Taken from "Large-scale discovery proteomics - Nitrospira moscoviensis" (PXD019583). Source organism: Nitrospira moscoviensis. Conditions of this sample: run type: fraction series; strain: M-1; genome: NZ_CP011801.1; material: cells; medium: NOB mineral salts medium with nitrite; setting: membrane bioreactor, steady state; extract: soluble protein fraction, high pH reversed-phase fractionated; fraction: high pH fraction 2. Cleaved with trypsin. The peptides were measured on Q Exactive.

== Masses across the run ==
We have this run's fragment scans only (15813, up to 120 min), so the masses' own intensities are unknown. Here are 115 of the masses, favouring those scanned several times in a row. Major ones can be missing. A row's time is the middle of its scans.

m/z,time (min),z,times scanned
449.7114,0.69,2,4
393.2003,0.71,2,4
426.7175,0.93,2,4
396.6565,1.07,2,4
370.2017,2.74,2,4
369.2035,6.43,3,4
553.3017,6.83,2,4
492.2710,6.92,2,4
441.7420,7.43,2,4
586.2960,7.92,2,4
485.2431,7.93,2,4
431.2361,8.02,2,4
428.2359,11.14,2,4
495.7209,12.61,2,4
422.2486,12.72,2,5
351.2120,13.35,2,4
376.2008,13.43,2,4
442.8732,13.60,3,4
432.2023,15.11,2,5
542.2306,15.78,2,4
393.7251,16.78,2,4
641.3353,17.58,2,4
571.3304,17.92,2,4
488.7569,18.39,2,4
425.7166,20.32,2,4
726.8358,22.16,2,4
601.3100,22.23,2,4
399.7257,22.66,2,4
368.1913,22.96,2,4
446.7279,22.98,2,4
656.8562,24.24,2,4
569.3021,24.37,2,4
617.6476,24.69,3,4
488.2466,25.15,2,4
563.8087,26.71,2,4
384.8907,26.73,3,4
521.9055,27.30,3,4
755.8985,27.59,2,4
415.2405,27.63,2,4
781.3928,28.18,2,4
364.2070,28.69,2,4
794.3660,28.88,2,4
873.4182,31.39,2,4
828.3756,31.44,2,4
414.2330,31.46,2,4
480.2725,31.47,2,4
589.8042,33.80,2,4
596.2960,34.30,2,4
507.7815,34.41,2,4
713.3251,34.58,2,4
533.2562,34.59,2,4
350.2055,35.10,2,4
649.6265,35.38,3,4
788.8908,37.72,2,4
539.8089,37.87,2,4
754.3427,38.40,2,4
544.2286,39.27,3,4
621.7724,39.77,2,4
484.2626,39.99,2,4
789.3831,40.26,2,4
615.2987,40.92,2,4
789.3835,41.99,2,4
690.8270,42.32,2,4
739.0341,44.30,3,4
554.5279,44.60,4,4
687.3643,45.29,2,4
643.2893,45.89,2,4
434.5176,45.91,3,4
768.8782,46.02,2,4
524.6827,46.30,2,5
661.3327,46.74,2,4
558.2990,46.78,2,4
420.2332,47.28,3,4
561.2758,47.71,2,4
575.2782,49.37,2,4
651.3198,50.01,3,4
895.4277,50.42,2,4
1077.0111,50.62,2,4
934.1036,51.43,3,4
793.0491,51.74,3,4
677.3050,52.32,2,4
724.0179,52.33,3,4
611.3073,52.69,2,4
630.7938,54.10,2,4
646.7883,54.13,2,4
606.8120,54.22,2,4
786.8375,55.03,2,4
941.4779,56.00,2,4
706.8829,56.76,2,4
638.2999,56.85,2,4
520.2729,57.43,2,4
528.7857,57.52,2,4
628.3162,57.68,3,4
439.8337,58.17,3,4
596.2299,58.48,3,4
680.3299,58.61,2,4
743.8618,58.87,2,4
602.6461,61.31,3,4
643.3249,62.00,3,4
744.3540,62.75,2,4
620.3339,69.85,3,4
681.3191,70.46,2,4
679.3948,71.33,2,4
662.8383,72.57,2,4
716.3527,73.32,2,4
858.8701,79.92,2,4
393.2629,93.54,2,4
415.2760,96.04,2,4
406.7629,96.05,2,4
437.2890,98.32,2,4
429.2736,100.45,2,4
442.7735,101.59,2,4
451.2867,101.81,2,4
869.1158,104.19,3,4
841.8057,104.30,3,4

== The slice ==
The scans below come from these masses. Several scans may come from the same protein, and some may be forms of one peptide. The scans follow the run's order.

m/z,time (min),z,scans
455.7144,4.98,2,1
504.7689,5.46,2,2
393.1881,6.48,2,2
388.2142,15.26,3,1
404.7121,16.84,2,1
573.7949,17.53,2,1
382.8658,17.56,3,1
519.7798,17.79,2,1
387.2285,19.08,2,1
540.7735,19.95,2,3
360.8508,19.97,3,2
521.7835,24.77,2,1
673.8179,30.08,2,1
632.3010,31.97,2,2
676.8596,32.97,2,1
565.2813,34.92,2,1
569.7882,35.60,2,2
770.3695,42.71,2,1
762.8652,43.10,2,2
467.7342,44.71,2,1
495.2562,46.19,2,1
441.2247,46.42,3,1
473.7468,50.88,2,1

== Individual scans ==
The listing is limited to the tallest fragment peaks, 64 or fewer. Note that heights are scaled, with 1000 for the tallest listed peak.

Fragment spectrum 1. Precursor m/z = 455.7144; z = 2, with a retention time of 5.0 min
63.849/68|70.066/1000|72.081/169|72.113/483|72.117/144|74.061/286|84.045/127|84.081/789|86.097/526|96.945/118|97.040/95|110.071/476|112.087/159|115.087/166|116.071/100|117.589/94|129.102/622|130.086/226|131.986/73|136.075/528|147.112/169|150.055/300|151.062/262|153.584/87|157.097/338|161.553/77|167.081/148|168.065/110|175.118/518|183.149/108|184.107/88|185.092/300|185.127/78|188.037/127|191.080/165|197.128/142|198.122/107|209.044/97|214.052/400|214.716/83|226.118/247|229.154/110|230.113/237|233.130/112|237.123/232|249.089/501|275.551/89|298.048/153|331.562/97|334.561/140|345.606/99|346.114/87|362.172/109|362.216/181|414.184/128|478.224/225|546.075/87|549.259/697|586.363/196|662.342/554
Interpreted peaks:
m/z 175.12: y1 +R
m/z 478.22: y4 +SSE
m/z 549.26: y5 +A
m/z 662.34: y6 +L
m/z 249.09: b2 +TM(+15.99)
m/z 362.17: b3 +L
m/z 185.09: b2-CH4SO
m/z 74.06: a1
m/z 84.05: E-H2O immonium
m/z 86.10: L/I immonium
m/z 112.09: R-NH3 immonium
Shortlist: {"TM(+15.99)LASSER": "90%"}
Source protein: Valine--tRNA ligase (valS, A0A0K2GDE5)

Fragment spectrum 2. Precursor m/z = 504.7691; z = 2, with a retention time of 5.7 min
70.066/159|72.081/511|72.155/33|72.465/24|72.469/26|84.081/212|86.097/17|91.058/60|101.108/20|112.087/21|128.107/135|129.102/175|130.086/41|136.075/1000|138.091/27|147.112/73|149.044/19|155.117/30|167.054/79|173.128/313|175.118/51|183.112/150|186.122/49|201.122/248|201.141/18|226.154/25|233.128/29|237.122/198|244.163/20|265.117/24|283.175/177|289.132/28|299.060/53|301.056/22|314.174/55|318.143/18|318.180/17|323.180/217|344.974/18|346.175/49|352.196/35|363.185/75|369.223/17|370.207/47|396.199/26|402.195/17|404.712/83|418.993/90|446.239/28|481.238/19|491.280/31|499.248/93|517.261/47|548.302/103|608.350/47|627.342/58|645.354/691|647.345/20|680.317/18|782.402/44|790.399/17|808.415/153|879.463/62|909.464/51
Interpreted peaks:
m/z 147.11: y1 +K
m/z 363.19: y3 +SE
m/z 491.28: y4 +K
m/z 548.30: y5 +G
m/z 645.35: y6 +P
m/z 323.18: y6++
m/z 808.42: y7 +Y
m/z 404.71: y7++
m/z 909.46: y8 +T
m/z 201.12: b2 +VT
m/z 129.10: y1-H2O
m/z 130.09: y1-NH3
m/z 627.34: y6-H2O
m/z 314.17: y6-H2O++
m/z 790.40: y7-H2O
m/z 396.20: y7-NH3++
m/z 183.11: b2-H2O
m/z 346.18: b3-H2O
m/z 173.13: a2
m/z 186.12: int. GK
m/z 237.12: int. TY-CO
m/z 265.12: int. TY
m/z 283.18: int. PGK
m/z 318.14: int. YPG
m/z 370.21: int. PGKS
m/z 402.20: int. GKSE
m/z 446.24: int. YPGK
m/z 499.25: int. PGKSE
m/z 70.07: P immonium
m/z 72.08: V immonium
m/z 84.08: K-NH3 immonium
m/z 101.11: K immonium
m/z 136.08: Y immonium
Shortlist: {"VTYPGKSEK": "99%"}
Source protein: Rhamnogalacturonan lyase domain-containing protein (NITMOv2_3655, A0A0K2GHF5)

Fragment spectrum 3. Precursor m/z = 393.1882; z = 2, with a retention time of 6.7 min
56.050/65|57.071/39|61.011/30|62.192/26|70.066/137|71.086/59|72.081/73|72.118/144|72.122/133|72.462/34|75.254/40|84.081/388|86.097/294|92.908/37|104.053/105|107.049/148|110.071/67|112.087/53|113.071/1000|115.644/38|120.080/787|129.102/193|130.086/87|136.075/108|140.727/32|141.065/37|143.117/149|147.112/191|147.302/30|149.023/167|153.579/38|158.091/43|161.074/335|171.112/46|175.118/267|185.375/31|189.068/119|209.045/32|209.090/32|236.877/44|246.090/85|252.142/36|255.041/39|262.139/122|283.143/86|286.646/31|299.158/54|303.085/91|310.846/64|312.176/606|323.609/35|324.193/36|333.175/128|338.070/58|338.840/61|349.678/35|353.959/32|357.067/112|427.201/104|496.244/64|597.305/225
Interpreted peaks:
m/z 175.12: y1 +R
m/z 312.18: y2 +H
m/z 427.20: y3 +D
m/z 597.31: y5 +GL
m/z 299.16: y5++
m/z 189.07: b2 +GM
m/z 246.09: b3 +G
m/z 158.09: y1-NH3
m/z 161.07: a2
m/z 86.10: L/I immonium
m/z 104.05: M immonium
m/z 110.07: H immonium
m/z 112.09: R-NH3 immonium
Shortlist: {"GMGLDHR": "98%"}
Source protein: UDP-glucose 6-dehydrogenase (udg, A0A0K2GIT0)

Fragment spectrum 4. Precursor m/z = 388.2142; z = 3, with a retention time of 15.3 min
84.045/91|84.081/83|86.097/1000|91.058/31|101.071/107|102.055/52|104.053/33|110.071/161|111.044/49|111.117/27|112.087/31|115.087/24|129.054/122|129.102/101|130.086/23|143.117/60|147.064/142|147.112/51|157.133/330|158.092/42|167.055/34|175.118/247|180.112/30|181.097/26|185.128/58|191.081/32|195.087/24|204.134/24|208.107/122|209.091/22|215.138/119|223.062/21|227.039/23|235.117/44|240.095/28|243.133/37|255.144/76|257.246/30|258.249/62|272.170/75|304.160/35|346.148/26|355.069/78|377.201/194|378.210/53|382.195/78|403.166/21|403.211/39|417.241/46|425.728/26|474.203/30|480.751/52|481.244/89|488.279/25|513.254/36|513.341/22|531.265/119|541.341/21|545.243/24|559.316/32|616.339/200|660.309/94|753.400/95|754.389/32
Interpreted peaks:
m/z 175.12: y1 +R
m/z 304.16: y2 +E
m/z 417.24: y3 +I
m/z 488.28: y4 +A
m/z 559.32: y5 +A
m/z 616.34: y6 +G
m/z 753.40: y7 +H
m/z 377.20: y7++
m/z 425.73: y8++ +P
m/z 185.13: b2 +AI
m/z 158.09: y1-NH3
m/z 480.75: y9-H2O++
m/z 481.24: y9-NH3++
m/z 157.13: a2
m/z 195.09: int. HG
m/z 215.14: int. IE-CO
m/z 235.12: int. PH
m/z 243.13: int. IE
m/z 84.05: E-H2O immonium
m/z 86.10: L/I immonium
m/z 101.07: Q immonium
m/z 102.06: E immonium
m/z 110.07: H immonium
m/z 112.09: R-NH3 immonium
Shortlist: {"AIQPHGAAIER": "99%"}
Source protein: ornithine cyclodeaminase (NITMOv2_0476, A0A0K2G8K6)

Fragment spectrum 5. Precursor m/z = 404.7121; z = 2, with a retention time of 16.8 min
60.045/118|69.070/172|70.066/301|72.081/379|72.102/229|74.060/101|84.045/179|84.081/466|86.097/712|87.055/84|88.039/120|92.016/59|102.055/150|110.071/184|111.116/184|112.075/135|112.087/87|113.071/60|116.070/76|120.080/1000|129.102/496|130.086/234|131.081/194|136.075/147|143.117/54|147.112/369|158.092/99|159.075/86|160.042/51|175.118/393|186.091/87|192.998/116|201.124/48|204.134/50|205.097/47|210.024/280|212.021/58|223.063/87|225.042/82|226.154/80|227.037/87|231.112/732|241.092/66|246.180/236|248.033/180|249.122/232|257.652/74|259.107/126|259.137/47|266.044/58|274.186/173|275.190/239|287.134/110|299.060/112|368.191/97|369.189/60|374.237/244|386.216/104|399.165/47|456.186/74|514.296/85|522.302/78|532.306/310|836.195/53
Interpreted peaks:
m/z 147.11: y1 +K
m/z 246.18: y2 +V
m/z 374.24: y4 +GA
m/z 532.31: y6 +GT
m/z 129.10: y1-H2O
m/z 130.09: y1-NH3
m/z 514.30: y6-H2O
m/z 257.65: y6-H2O++
m/z 259.11: b2-H2O
m/z 102.06: a1
m/z 249.12: a2
m/z 287.13: int. GTGA
m/z 72.08: V immonium
m/z 74.06: T immonium
m/z 84.05: E-H2O immonium
m/z 84.08: K-NH3 immonium
m/z 120.08: F immonium
Shortlist: {"EFGTGAVK": "99%"}
Source protein: Valine--tRNA ligase (valS, A0A0K2GDE5)

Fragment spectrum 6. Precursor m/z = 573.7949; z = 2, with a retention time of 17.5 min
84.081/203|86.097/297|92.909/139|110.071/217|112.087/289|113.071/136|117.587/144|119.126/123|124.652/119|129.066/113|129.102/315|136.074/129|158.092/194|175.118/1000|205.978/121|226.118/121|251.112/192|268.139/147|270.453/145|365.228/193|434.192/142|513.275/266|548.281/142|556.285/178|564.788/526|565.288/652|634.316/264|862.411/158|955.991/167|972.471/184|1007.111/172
Interpreted peaks:
m/z 175.12: y1 +R
m/z 434.19: y4 +SGD
m/z 634.32: y6 +SL
m/z 862.41: y8 +LD
m/z 513.28: b4
m/z 972.47: b9
m/z 158.09: y1-NH3
m/z 268.14: b2-NH3
m/z 564.79: p-H2O++
m/z 565.29: p-NH3++
m/z 86.10: L/I immonium
m/z 112.09: R-NH3 immonium
Shortlist: {"QRLDSLSGDR": "90%"}
Source protein: Valine--tRNA ligase (valS, A0A0K2GDE5)

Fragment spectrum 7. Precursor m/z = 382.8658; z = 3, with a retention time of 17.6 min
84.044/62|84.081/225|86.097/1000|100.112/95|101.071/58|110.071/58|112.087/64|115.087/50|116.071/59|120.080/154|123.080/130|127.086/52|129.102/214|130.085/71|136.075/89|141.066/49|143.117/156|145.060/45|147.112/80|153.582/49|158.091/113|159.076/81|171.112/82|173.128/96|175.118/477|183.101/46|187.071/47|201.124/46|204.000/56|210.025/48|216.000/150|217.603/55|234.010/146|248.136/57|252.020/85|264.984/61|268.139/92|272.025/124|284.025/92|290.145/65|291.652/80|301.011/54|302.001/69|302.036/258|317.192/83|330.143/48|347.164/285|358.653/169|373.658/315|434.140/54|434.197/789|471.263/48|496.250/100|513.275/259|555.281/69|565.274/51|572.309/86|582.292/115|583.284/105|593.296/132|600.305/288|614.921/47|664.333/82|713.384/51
Same neutral mass as scan 6, in a different charge state and at about the same time. Recurring here: scan 6's b4, y1 and y4.
Interpreted peaks:
m/z 175.12: y1 +R
m/z 290.15: y2 +D
m/z 347.16: y3 +G
m/z 434.20: y4 +S
m/z 217.60: y4++
m/z 513.28: b4
m/z 600.31: b5 +S
m/z 713.38: b6 +L
m/z 158.09: y1-NH3
m/z 330.14: y3-NH3
m/z 268.14: b2-NH3
m/z 496.25: b4-NH3
m/z 248.14: b4-H2O++
m/z 582.29: b5-H2O
m/z 583.28: b5-NH3
m/z 291.65: b5-H2O++
m/z 101.07: a1
m/z 572.31: a5
m/z 145.06: int. SG
m/z 173.13: int. SL-CO
m/z 201.12: int. SL
m/z 84.04: Q-NH3 immonium
m/z 86.10: L/I immonium
m/z 112.09: R-NH3 immonium
Shortlist: {"QRLDSLSGDR": "99%"}
Source protein: Valine--tRNA ligase (valS, A0A0K2GDE5)

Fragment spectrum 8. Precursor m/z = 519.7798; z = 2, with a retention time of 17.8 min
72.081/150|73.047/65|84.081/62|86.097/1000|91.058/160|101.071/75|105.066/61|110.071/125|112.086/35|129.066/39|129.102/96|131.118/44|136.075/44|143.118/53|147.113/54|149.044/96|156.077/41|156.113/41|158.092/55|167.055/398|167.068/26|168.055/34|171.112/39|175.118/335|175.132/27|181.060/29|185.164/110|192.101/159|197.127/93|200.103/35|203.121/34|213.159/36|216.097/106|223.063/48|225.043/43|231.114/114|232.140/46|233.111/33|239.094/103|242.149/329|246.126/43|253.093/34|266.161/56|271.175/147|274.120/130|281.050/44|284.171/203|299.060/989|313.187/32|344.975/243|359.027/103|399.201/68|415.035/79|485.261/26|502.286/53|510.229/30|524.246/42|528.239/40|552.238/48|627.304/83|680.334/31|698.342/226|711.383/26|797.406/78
Interpreted peaks:
m/z 147.11: y1 +K
m/z 284.17: y2 +H
m/z 399.20: y3 +D
m/z 528.24: y4 +E
m/z 627.30: y5 +V
m/z 698.34: y6 +A
m/z 797.41: y7 +V
m/z 129.07: b2 +GA
m/z 242.15: b3 +L
m/z 129.10: y1-H2O
m/z 266.16: y2-H2O
m/z 510.23: y4-H2O
m/z 680.33: y6-H2O
m/z 101.07: a2
m/z 72.08: V immonium
m/z 84.08: K-NH3 immonium
m/z 86.10: L/I immonium
m/z 110.07: H immonium
Shortlist: {"GALVAVEDHK": "99%"}
Source protein: Valine--tRNA ligase (valS, A0A0K2GDE5)

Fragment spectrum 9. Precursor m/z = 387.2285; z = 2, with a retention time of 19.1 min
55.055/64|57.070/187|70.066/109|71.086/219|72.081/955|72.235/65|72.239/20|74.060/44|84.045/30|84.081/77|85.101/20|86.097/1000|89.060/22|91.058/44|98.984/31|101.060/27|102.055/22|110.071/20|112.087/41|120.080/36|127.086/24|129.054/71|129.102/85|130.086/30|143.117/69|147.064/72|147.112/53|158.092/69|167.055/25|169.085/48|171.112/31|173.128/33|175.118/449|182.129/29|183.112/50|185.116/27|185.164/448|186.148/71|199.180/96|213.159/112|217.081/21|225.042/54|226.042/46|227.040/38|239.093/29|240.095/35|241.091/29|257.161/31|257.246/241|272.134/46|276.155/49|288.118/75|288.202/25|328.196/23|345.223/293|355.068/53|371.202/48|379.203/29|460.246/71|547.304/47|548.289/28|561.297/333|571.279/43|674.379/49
Interpreted peaks:
m/z 175.12: y1 +R
m/z 345.22: y3 +AV
m/z 460.25: y4 +D
m/z 561.30: y5 +T
m/z 674.38: y6 +L
m/z 213.16: b2 +VL
m/z 158.09: y1-NH3
m/z 257.16: y2-NH3
m/z 328.20: y3-NH3
m/z 185.16: a2
m/z 143.12: int. AV-CO
m/z 171.11: int. AV
m/z 217.08: int. TD
m/z 288.12: int. TDA
m/z 72.08: V immonium
m/z 74.06: T immonium
m/z 86.10: L/I immonium
m/z 112.09: R-NH3 immonium
Shortlist: {"VLTDAVR": "60%", "VITDAVR": "35%"}
Source protein: RND-type efflux transporter, membrane-fusion protein (NITMOv2_3977, A0A0K2GHE9)

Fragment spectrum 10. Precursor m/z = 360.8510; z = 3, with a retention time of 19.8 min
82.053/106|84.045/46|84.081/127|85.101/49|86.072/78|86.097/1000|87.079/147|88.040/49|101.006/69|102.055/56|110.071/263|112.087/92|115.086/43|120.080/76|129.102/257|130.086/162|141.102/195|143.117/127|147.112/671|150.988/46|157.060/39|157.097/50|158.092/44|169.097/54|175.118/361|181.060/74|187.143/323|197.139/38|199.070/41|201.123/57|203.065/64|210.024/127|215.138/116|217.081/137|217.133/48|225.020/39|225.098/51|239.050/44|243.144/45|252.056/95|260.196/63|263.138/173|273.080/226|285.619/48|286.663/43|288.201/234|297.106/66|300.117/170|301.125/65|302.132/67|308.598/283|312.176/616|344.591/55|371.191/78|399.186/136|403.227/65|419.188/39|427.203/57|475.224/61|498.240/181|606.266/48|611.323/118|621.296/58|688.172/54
Interpreted peaks:
m/z 175.12: y1 +R
m/z 312.18: y2 +H
m/z 427.20: y3 +D
m/z 498.24: y4 +A
m/z 611.32: y5 +I
m/z 169.10: b2 +AP
m/z 158.09: y1-NH3
m/z 141.10: a2
m/z 300.12: int. PSD
m/z 302.13: int. SDV
m/z 399.19: int. PSDV
m/z 86.10: L/I immonium
m/z 88.04: D immonium
m/z 110.07: H immonium
m/z 112.09: R-NH3 immonium
Shortlist: {"APSDVIADHR": "99%"}
Source protein: Valine--tRNA ligase (valS, A0A0K2GDE5)

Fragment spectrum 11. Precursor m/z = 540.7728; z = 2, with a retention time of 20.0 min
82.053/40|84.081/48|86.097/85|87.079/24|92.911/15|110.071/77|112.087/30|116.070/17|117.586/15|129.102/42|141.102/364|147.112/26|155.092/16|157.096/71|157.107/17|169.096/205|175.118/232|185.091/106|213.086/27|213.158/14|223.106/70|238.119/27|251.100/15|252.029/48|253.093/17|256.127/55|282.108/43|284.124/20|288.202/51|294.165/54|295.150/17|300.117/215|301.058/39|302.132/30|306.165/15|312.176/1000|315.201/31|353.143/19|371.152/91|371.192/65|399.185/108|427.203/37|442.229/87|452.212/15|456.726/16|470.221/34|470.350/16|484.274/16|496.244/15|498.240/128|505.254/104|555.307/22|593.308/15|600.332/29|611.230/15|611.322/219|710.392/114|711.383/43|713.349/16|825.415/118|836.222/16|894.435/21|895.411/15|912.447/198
Same neutral mass as scan 10, in a different charge state and at about the same time. The peaks in common include scan 10's b2, y1, y2, y3, y4 and y5.
Interpreted peaks:
m/z 175.12: y1 +R
m/z 312.18: y2 +H
m/z 427.20: y3 +D
m/z 498.24: y4 +A
m/z 611.32: y5 +I
m/z 306.17: y5++
m/z 710.39: y6 +V
m/z 825.42: y7 +D
m/z 912.45: y8 +S
m/z 456.73: y8++
m/z 505.25: y9++ +P
m/z 169.10: b2 +AP
m/z 256.13: b3 +S
m/z 371.15: b4 +D
m/z 470.22: b5 +V
m/z 157.11: y1-H2O
m/z 294.17: y2-H2O
m/z 295.15: y2-NH3
m/z 593.31: y5-H2O
m/z 894.44: y8-H2O
m/z 496.24: y9-H2O++
m/z 238.12: b3-H2O
m/z 353.14: b4-H2O
m/z 452.21: b5-H2O
m/z 141.10: a2
m/z 442.23: a5
m/z 157.10: int. PS-CO
m/z 185.09: int. PS
m/z 213.16: int. VI
m/z 253.09: int. DH
m/z 282.11: int. PSD-H2O
m/z 284.12: int. SDV-H2O
m/z 300.12: int. PSD
m/z 302.13: int. SDV
m/z 399.19: int. PSDV
m/z 86.10: L/I immonium
m/z 110.07: H immonium
m/z 112.09: R-NH3 immonium
Shortlist: {"APSDVIADHR": "99%"}
Source protein: Valine--tRNA ligase (valS, A0A0K2GDE5)

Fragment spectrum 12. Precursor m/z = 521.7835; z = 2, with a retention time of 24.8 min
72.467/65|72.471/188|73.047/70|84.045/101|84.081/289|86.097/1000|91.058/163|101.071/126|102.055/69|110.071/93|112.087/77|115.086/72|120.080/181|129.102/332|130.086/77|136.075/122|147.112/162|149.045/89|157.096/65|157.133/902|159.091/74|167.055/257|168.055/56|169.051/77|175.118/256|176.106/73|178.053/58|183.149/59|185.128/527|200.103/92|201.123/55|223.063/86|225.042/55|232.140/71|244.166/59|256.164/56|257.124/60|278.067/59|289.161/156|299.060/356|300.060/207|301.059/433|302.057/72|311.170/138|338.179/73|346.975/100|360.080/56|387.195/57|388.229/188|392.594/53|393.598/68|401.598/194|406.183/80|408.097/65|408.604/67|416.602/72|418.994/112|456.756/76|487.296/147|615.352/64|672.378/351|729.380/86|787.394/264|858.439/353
Interpreted peaks:
m/z 175.12: y1 +R
m/z 232.14: y2 +G
m/z 289.16: y3 +G
m/z 388.23: y4 +V
m/z 487.30: y5 +V
m/z 615.35: y6 +Q
m/z 672.38: y7 +G
m/z 787.39: y8 +D
m/z 858.44: y9 +A
m/z 185.13: b2 +AL
m/z 256.16: b3 +A
m/z 157.13: a2
m/z 129.10: int. VG-CO
m/z 157.10: int. VG
m/z 84.05: Q-NH3 immonium
m/z 86.10: L/I immonium
m/z 101.07: Q immonium
m/z 112.09: R-NH3 immonium
Shortlist: {"ALADGQVVGGR": "99%"}
Source protein: Glycosyl transferase, family 2 (NITMOv2_4083, A0A0K2GHR3)

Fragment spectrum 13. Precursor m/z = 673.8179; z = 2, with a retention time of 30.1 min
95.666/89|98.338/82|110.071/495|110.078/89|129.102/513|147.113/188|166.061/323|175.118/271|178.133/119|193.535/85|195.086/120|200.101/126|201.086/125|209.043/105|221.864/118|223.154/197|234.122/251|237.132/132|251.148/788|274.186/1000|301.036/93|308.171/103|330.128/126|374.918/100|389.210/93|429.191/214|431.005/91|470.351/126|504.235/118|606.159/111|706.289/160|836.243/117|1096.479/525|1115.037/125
Interpreted peaks:
m/z 175.12: y1 +R
m/z 274.19: y2 +V
m/z 389.21: y3 +D
m/z 504.24: y4 +D
m/z 706.29: y6 +SD
m/z 1096.48: y10
m/z 251.15: b2 +LH
m/z 308.17: b3 +G
m/z 223.15: a2
m/z 195.09: int. HG
m/z 330.13: int. DDV
m/z 110.07: H immonium
Shortlist: {"LHGSFVSDDDVR": "99%"}
Source protein: DNA translocase FtsK 2 (ftsK, A0A0K2G7I9)

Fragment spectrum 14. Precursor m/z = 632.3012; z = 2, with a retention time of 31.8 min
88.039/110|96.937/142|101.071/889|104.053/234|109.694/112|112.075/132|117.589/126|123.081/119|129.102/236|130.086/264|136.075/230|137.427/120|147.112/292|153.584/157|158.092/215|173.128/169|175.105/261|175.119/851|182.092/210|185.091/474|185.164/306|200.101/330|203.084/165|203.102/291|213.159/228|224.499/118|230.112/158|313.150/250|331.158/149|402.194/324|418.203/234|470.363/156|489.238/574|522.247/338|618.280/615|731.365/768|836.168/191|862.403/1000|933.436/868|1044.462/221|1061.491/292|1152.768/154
Interpreted peaks:
m/z 175.12: y1 +R
m/z 418.20: y4 +GAD
m/z 489.24: y5 +A
m/z 618.28: y6 +E
m/z 731.37: y7 +L
m/z 862.40: y8 +M
m/z 933.44: y9 +A
m/z 1061.49: y10 +Q
m/z 203.10: b2 +TT
m/z 331.16: b3 +Q
m/z 402.19: b4 +A
m/z 158.09: y1-NH3
m/z 1044.46: y10-NH3
m/z 522.25: y10-H2O++
m/z 185.09: b2-H2O
m/z 313.15: b3-H2O
m/z 175.11: a2
m/z 200.10: int. QA
m/z 203.08: int. AM
m/z 230.11: int. TQ
m/z 88.04: D immonium
m/z 101.07: Q immonium
m/z 104.05: M immonium
Shortlist: {"TTQAMLEAGADR": "99%"}
Source protein: Deoxyribose-phosphate aldolase (deoC, A0A0K2GE71)

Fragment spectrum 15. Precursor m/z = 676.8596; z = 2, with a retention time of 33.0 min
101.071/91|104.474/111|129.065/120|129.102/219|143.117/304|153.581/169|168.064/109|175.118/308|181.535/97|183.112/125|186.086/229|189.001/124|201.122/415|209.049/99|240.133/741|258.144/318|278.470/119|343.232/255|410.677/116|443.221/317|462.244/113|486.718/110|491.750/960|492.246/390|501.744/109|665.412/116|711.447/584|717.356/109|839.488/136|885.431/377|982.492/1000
Interpreted peaks:
m/z 175.12: y1 +R
m/z 717.36: y6
m/z 885.43: y8 +PA
m/z 443.22: y8++
m/z 982.49: y9 +P
m/z 491.75: y9++
m/z 201.12: b2 +VT
m/z 258.14: b3 +G
m/z 183.11: b2-H2O
m/z 240.13: b3-H2O
m/z 186.09: int. QG
m/z 101.07: Q immonium
Shortlist: {"VTGIPPAEEQGVR": "99%"}
Source protein: Uncharacterized protein (NITMOv2_4839, A0A0K2GKQ6)

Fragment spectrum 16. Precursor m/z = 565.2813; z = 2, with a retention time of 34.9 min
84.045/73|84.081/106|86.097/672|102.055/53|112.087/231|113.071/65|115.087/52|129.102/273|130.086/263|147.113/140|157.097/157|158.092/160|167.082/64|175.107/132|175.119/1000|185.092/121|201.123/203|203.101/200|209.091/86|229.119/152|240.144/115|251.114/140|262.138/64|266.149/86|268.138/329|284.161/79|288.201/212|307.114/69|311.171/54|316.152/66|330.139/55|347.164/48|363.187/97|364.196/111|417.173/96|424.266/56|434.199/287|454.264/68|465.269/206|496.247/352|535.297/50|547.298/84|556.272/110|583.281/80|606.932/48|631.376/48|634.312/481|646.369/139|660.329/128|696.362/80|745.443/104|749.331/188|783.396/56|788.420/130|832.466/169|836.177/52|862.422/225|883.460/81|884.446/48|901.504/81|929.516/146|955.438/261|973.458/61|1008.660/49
Against scan 6, the neutral mass is about 17.03 Da lighter. The peaks in common include that scan's y1, y4, y6 and y8. Shifted by that mass: that scan's b4 to 496.25, b9 to 955.44.
Interpreted peaks:
m/z 175.12: y1 +R
m/z 347.16: y3 +GD
m/z 434.20: y4 +S
m/z 634.31: y6 +SL
m/z 749.33: y7 +D
m/z 862.42: y8 +L
m/z 268.14: b2 +(-17.03)-QR
m/z 496.25: b4 +LD
m/z 583.28: b5 +S
m/z 696.36: b6 +L
m/z 783.40: b7 +S
m/z 955.44: b9 +GD
m/z 158.09: y1-NH3
m/z 330.14: y3-NH3
m/z 417.17: y4-NH3
m/z 251.11: b2-NH3
m/z 364.20: b3-NH3
m/z 84.05: a1
m/z 240.14: a2
m/z 556.27: p-H2O++
m/z 201.12: int. SL
m/z 229.12: int. LD
m/z 86.10: L/I immonium
m/z 112.09: R-NH3 immonium
Shortlist: {"(-17.03)-QRLDSLSGDR": "99%"}
Source protein: Valine--tRNA ligase (valS, A0A0K2GDE5)

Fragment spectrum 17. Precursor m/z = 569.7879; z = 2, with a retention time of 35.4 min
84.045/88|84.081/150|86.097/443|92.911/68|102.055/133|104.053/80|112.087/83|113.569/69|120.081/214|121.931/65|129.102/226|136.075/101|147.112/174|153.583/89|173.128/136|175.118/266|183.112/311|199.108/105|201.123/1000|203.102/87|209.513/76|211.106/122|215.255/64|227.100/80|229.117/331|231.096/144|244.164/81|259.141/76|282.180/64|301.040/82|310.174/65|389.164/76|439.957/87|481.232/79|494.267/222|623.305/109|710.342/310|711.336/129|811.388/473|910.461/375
Interpreted peaks:
m/z 175.12: y1 +R
m/z 494.27: y4 +AFT
m/z 623.31: y5 +E
m/z 710.34: y6 +S
m/z 811.39: y7 +T
m/z 910.46: y8 +V
m/z 229.12: b2 +EV
m/z 259.14: y2-NH3
m/z 211.11: b2-H2O
m/z 310.17: b3-H2O
m/z 102.06: a1
m/z 201.12: a2
m/z 389.16: int. TSEA
m/z 84.05: E-H2O immonium
m/z 112.09: R-NH3 immonium
m/z 120.08: F immonium
Shortlist: {"EVVTSEAFTR": "99%"}
Source protein: DNA translocase FtsK 2 (ftsK, A0A0K2G7I9)

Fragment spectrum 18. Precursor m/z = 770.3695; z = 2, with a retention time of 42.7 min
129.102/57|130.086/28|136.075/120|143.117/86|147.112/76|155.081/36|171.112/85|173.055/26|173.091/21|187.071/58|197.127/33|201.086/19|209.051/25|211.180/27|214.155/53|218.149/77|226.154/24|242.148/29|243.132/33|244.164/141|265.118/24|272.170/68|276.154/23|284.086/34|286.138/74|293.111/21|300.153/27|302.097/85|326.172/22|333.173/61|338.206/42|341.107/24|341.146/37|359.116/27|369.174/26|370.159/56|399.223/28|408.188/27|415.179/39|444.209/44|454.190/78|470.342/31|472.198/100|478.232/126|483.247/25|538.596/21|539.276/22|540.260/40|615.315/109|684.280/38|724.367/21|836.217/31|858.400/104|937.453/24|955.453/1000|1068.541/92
Interpreted peaks:
m/z 272.17: y2 +PR
m/z 615.32: y7
m/z 858.40: y10 +GGE
m/z 955.45: y11 +P
m/z 478.23: y11++
m/z 1068.54: y12 +L
m/z 171.11: b2 +GL
m/z 286.14: b3 +D
m/z 472.20: b5 +GE
m/z 937.45: y11-H2O
m/z 454.19: b5-H2O
m/z 143.12: a2
m/z 444.21: a5
m/z 155.08: int. PG
m/z 173.06: int. DG
m/z 187.07: int. GE
m/z 243.13: int. EL
m/z 284.09: int. DGE-H2O
m/z 300.15: int. GEL
m/z 302.10: int. DGE
m/z 341.15: int. PGGE
m/z 415.18: int. LDGE
Shortlist: {"GLDGELPGGESGGAAPR": "90%"}
Source protein: Uncharacterized protein (NITMOv2_1004, A0A0K2G8Z6)

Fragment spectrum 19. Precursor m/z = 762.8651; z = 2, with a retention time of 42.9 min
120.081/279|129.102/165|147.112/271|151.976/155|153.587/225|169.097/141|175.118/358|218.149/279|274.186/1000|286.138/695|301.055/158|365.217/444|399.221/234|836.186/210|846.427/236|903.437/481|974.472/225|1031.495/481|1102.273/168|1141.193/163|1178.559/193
Interpreted peaks:
m/z 175.12: y1 +R
m/z 274.19: y2 +V
m/z 846.43: y8
m/z 903.44: y9 +G
m/z 974.47: y10 +A
m/z 1031.50: y11 +G
m/z 1178.56: y12 +F
m/z 120.08: F immonium
Shortlist: {"TSTGFGAGGATVEDVR": "90%"}
Source protein: Deoxyribose-phosphate aldolase (deoC, A0A0K2GE71)

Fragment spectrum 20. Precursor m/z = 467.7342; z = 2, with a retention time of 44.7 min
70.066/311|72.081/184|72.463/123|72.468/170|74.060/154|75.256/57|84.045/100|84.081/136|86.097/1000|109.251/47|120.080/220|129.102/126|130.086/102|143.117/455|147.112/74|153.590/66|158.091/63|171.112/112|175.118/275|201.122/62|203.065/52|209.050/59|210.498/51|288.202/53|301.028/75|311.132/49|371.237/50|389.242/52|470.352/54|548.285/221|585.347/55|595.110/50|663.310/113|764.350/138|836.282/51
Interpreted peaks:
m/z 175.12: y1 +R
m/z 288.20: y2 +L
m/z 548.29: y4 +EM
m/z 663.31: y5 +D
m/z 764.35: y6 +T
m/z 171.11: b2 +GL
m/z 158.09: y1-NH3
m/z 143.12: a2
m/z 74.06: T immonium
m/z 84.05: E-H2O immonium
m/z 86.10: L/I immonium
Shortlist: {"GLTDEMLR": "99%"}
Source protein: Probable DNA ligase (lig, A0A0K2GHU0)

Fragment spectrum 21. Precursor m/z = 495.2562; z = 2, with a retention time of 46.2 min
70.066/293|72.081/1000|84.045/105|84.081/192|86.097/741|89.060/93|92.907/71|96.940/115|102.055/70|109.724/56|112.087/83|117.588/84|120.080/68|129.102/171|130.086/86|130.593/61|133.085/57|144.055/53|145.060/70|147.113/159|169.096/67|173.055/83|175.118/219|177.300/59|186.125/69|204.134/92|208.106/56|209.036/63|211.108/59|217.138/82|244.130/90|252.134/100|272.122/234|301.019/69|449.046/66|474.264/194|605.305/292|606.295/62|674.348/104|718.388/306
Interpreted peaks:
m/z 175.12: y1 +R
m/z 474.26: y4 +EVA
m/z 605.31: y5 +M
m/z 718.39: y6 +L
m/z 173.06: b2 +DG
m/z 272.12: b3 +V
m/z 145.06: a2
m/z 244.13: a3
m/z 72.08: V immonium
m/z 84.05: E-H2O immonium
m/z 86.10: L/I immonium
m/z 102.06: E immonium
m/z 112.09: R-NH3 immonium
Shortlist: {"DGVLMEVAR": "99%"}
Source protein: Tn7-like transposition protein A (NITMOv2_4280, A0A0K2GJ44)

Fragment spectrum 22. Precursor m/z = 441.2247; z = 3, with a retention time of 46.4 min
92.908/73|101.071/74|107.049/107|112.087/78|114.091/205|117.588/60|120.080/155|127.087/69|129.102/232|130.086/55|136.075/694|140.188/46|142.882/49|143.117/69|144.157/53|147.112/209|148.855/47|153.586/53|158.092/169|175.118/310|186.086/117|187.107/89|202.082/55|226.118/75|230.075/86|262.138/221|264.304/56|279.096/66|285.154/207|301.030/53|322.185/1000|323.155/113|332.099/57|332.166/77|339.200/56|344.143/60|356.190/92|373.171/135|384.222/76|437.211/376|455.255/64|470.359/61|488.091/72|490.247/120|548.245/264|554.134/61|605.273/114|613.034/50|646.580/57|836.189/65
Interpreted peaks:
m/z 147.11: y1 +K
m/z 262.14: y2 +D
m/z 490.25: y4 +VE
m/z 605.27: y5 +D
m/z 186.09: b2 +NA
m/z 285.15: b3 +V
m/z 384.22: b4 +V
m/z 455.26: b5 +A
m/z 129.10: y1-H2O
m/z 130.09: y1-NH3
m/z 373.17: y3-H2O
m/z 158.09: a2
m/z 344.14: int. DVE
m/z 136.08: Y immonium
Shortlist: {"NAVVAVYDVEDK": "99%"}
Source protein: Rhamnogalacturonan lyase domain-containing protein (NITMOv2_3655, A0A0K2GHF5)

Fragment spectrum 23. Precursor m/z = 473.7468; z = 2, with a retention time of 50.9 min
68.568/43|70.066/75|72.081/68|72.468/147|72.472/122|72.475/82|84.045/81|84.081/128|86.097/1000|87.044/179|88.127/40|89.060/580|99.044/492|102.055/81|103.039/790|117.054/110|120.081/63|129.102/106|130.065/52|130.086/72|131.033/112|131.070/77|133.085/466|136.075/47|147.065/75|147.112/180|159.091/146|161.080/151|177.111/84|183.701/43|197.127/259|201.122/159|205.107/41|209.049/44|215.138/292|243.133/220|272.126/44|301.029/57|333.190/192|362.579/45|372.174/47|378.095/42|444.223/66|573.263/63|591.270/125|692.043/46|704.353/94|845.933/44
Interpreted peaks:
m/z 147.11: y1 +K
m/z 333.19: y2 +W
m/z 591.27: y4 +EE
m/z 704.35: y5 +L
m/z 243.13: b2 +EL
m/z 129.10: y1-H2O
m/z 130.09: y1-NH3
m/z 444.22: y3-H2O
m/z 573.26: y4-H2O
m/z 102.06: a1
m/z 215.14: a2
m/z 372.17: int. LEE
m/z 84.05: E-H2O immonium
m/z 84.08: K-NH3 immonium
m/z 86.10: L/I immonium
m/z 159.09: W immonium
Shortlist: {"ELLEEWK": "75%", "something else": "25%"}
Source protein: 2-oxoisovalerate dehydrogenase, alpha subunit (TPP-binding module) (bkdAA, A0A0K2G7D8), if the peptide is right

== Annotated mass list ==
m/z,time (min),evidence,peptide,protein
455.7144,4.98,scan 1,TM(+15.99)LASSER,valS
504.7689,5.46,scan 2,VTYPGKSEK,Rhamnogalacturonan lyase domain-containing protein (A0A0K2GHF5)
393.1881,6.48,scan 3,GMGLDHR,udg
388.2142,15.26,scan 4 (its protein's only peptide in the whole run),AIQPHGAAIER,ornithine cyclodeaminase (A0A0K2G8K6) (rests on one peptide)
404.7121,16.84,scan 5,EFGTGAVK,valS
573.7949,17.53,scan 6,QRLDSLSGDR,valS
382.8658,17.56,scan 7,QRLDSLSGDR,valS
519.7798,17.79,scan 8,GALVAVEDHK,valS
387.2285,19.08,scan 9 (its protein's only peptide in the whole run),VLTDAVR (I or L uncertain),"RND-type efflux transporter, membrane-fusion protein (A0A0K2GHE9) (rests on one peptide)"
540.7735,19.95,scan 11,APSDVIADHR,valS
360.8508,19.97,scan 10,APSDVIADHR,valS
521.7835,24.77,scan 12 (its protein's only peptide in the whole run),ALADGQVVGGR,"Glycosyl transferase, family 2 (A0A0K2GHR3) (rests on one peptide)"
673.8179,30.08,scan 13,LHGSFVSDDDVR,ftsK
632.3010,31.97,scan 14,TTQAMLEAGADR,deoC
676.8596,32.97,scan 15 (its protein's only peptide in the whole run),VTGIPPAEEQGVR,Uncharacterized protein (A0A0K2GKQ6) (rests on one peptide)
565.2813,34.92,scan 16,(-17.03)-QRLDSLSGDR,valS
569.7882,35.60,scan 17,EVVTSEAFTR,ftsK
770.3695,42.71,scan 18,GLDGELPGGESGGAAPR,Uncharacterized protein (A0A0K2G8Z6)
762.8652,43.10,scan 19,TSTGFGAGGATVEDVR,deoC
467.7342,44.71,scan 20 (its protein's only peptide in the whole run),GLTDEMLR,lig (rests on one peptide)
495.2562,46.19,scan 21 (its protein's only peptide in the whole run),DGVLMEVAR,Tn7-like transposition protein A (A0A0K2GJ44) (rests on one peptide)
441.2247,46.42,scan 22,NAVVAVYDVEDK,Rhamnogalacturonan lyase domain-containing protein (A0A0K2GHF5)
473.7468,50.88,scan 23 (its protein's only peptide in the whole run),ELLEEWK (uncertain),"bkdAA, if the peptide is right (rests on one peptide)"

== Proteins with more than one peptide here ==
- Scans 1, 5, 6, 7, 8, 10, 11 and 16: 5 peptides of Valine--tRNA ligase (valS, A0A0K2GDE5). These scans cover residues 270-277, 345-354 and 878-905 of its 913 residues.
- Scans 2 and 22: 2 peptides of Rhamnogalacturonan lyase domain-containing protein (NITMOv2_3655, A0A0K2GHF5). These scans cover residues 34-42 and 85-96 of its 265 residues.
- Scans 13 and 17: 2 peptides of DNA translocase FtsK 2 (ftsK, A0A0K2G7I9). These scans cover residues 407-416 and 697-708 of its 809 residues.
- Scans 14 and 19: 2 peptides of Deoxyribose-phosphate aldolase (deoC, A0A0K2GE71). These scans cover residues 155-170 and 193-204 of its 224 residues.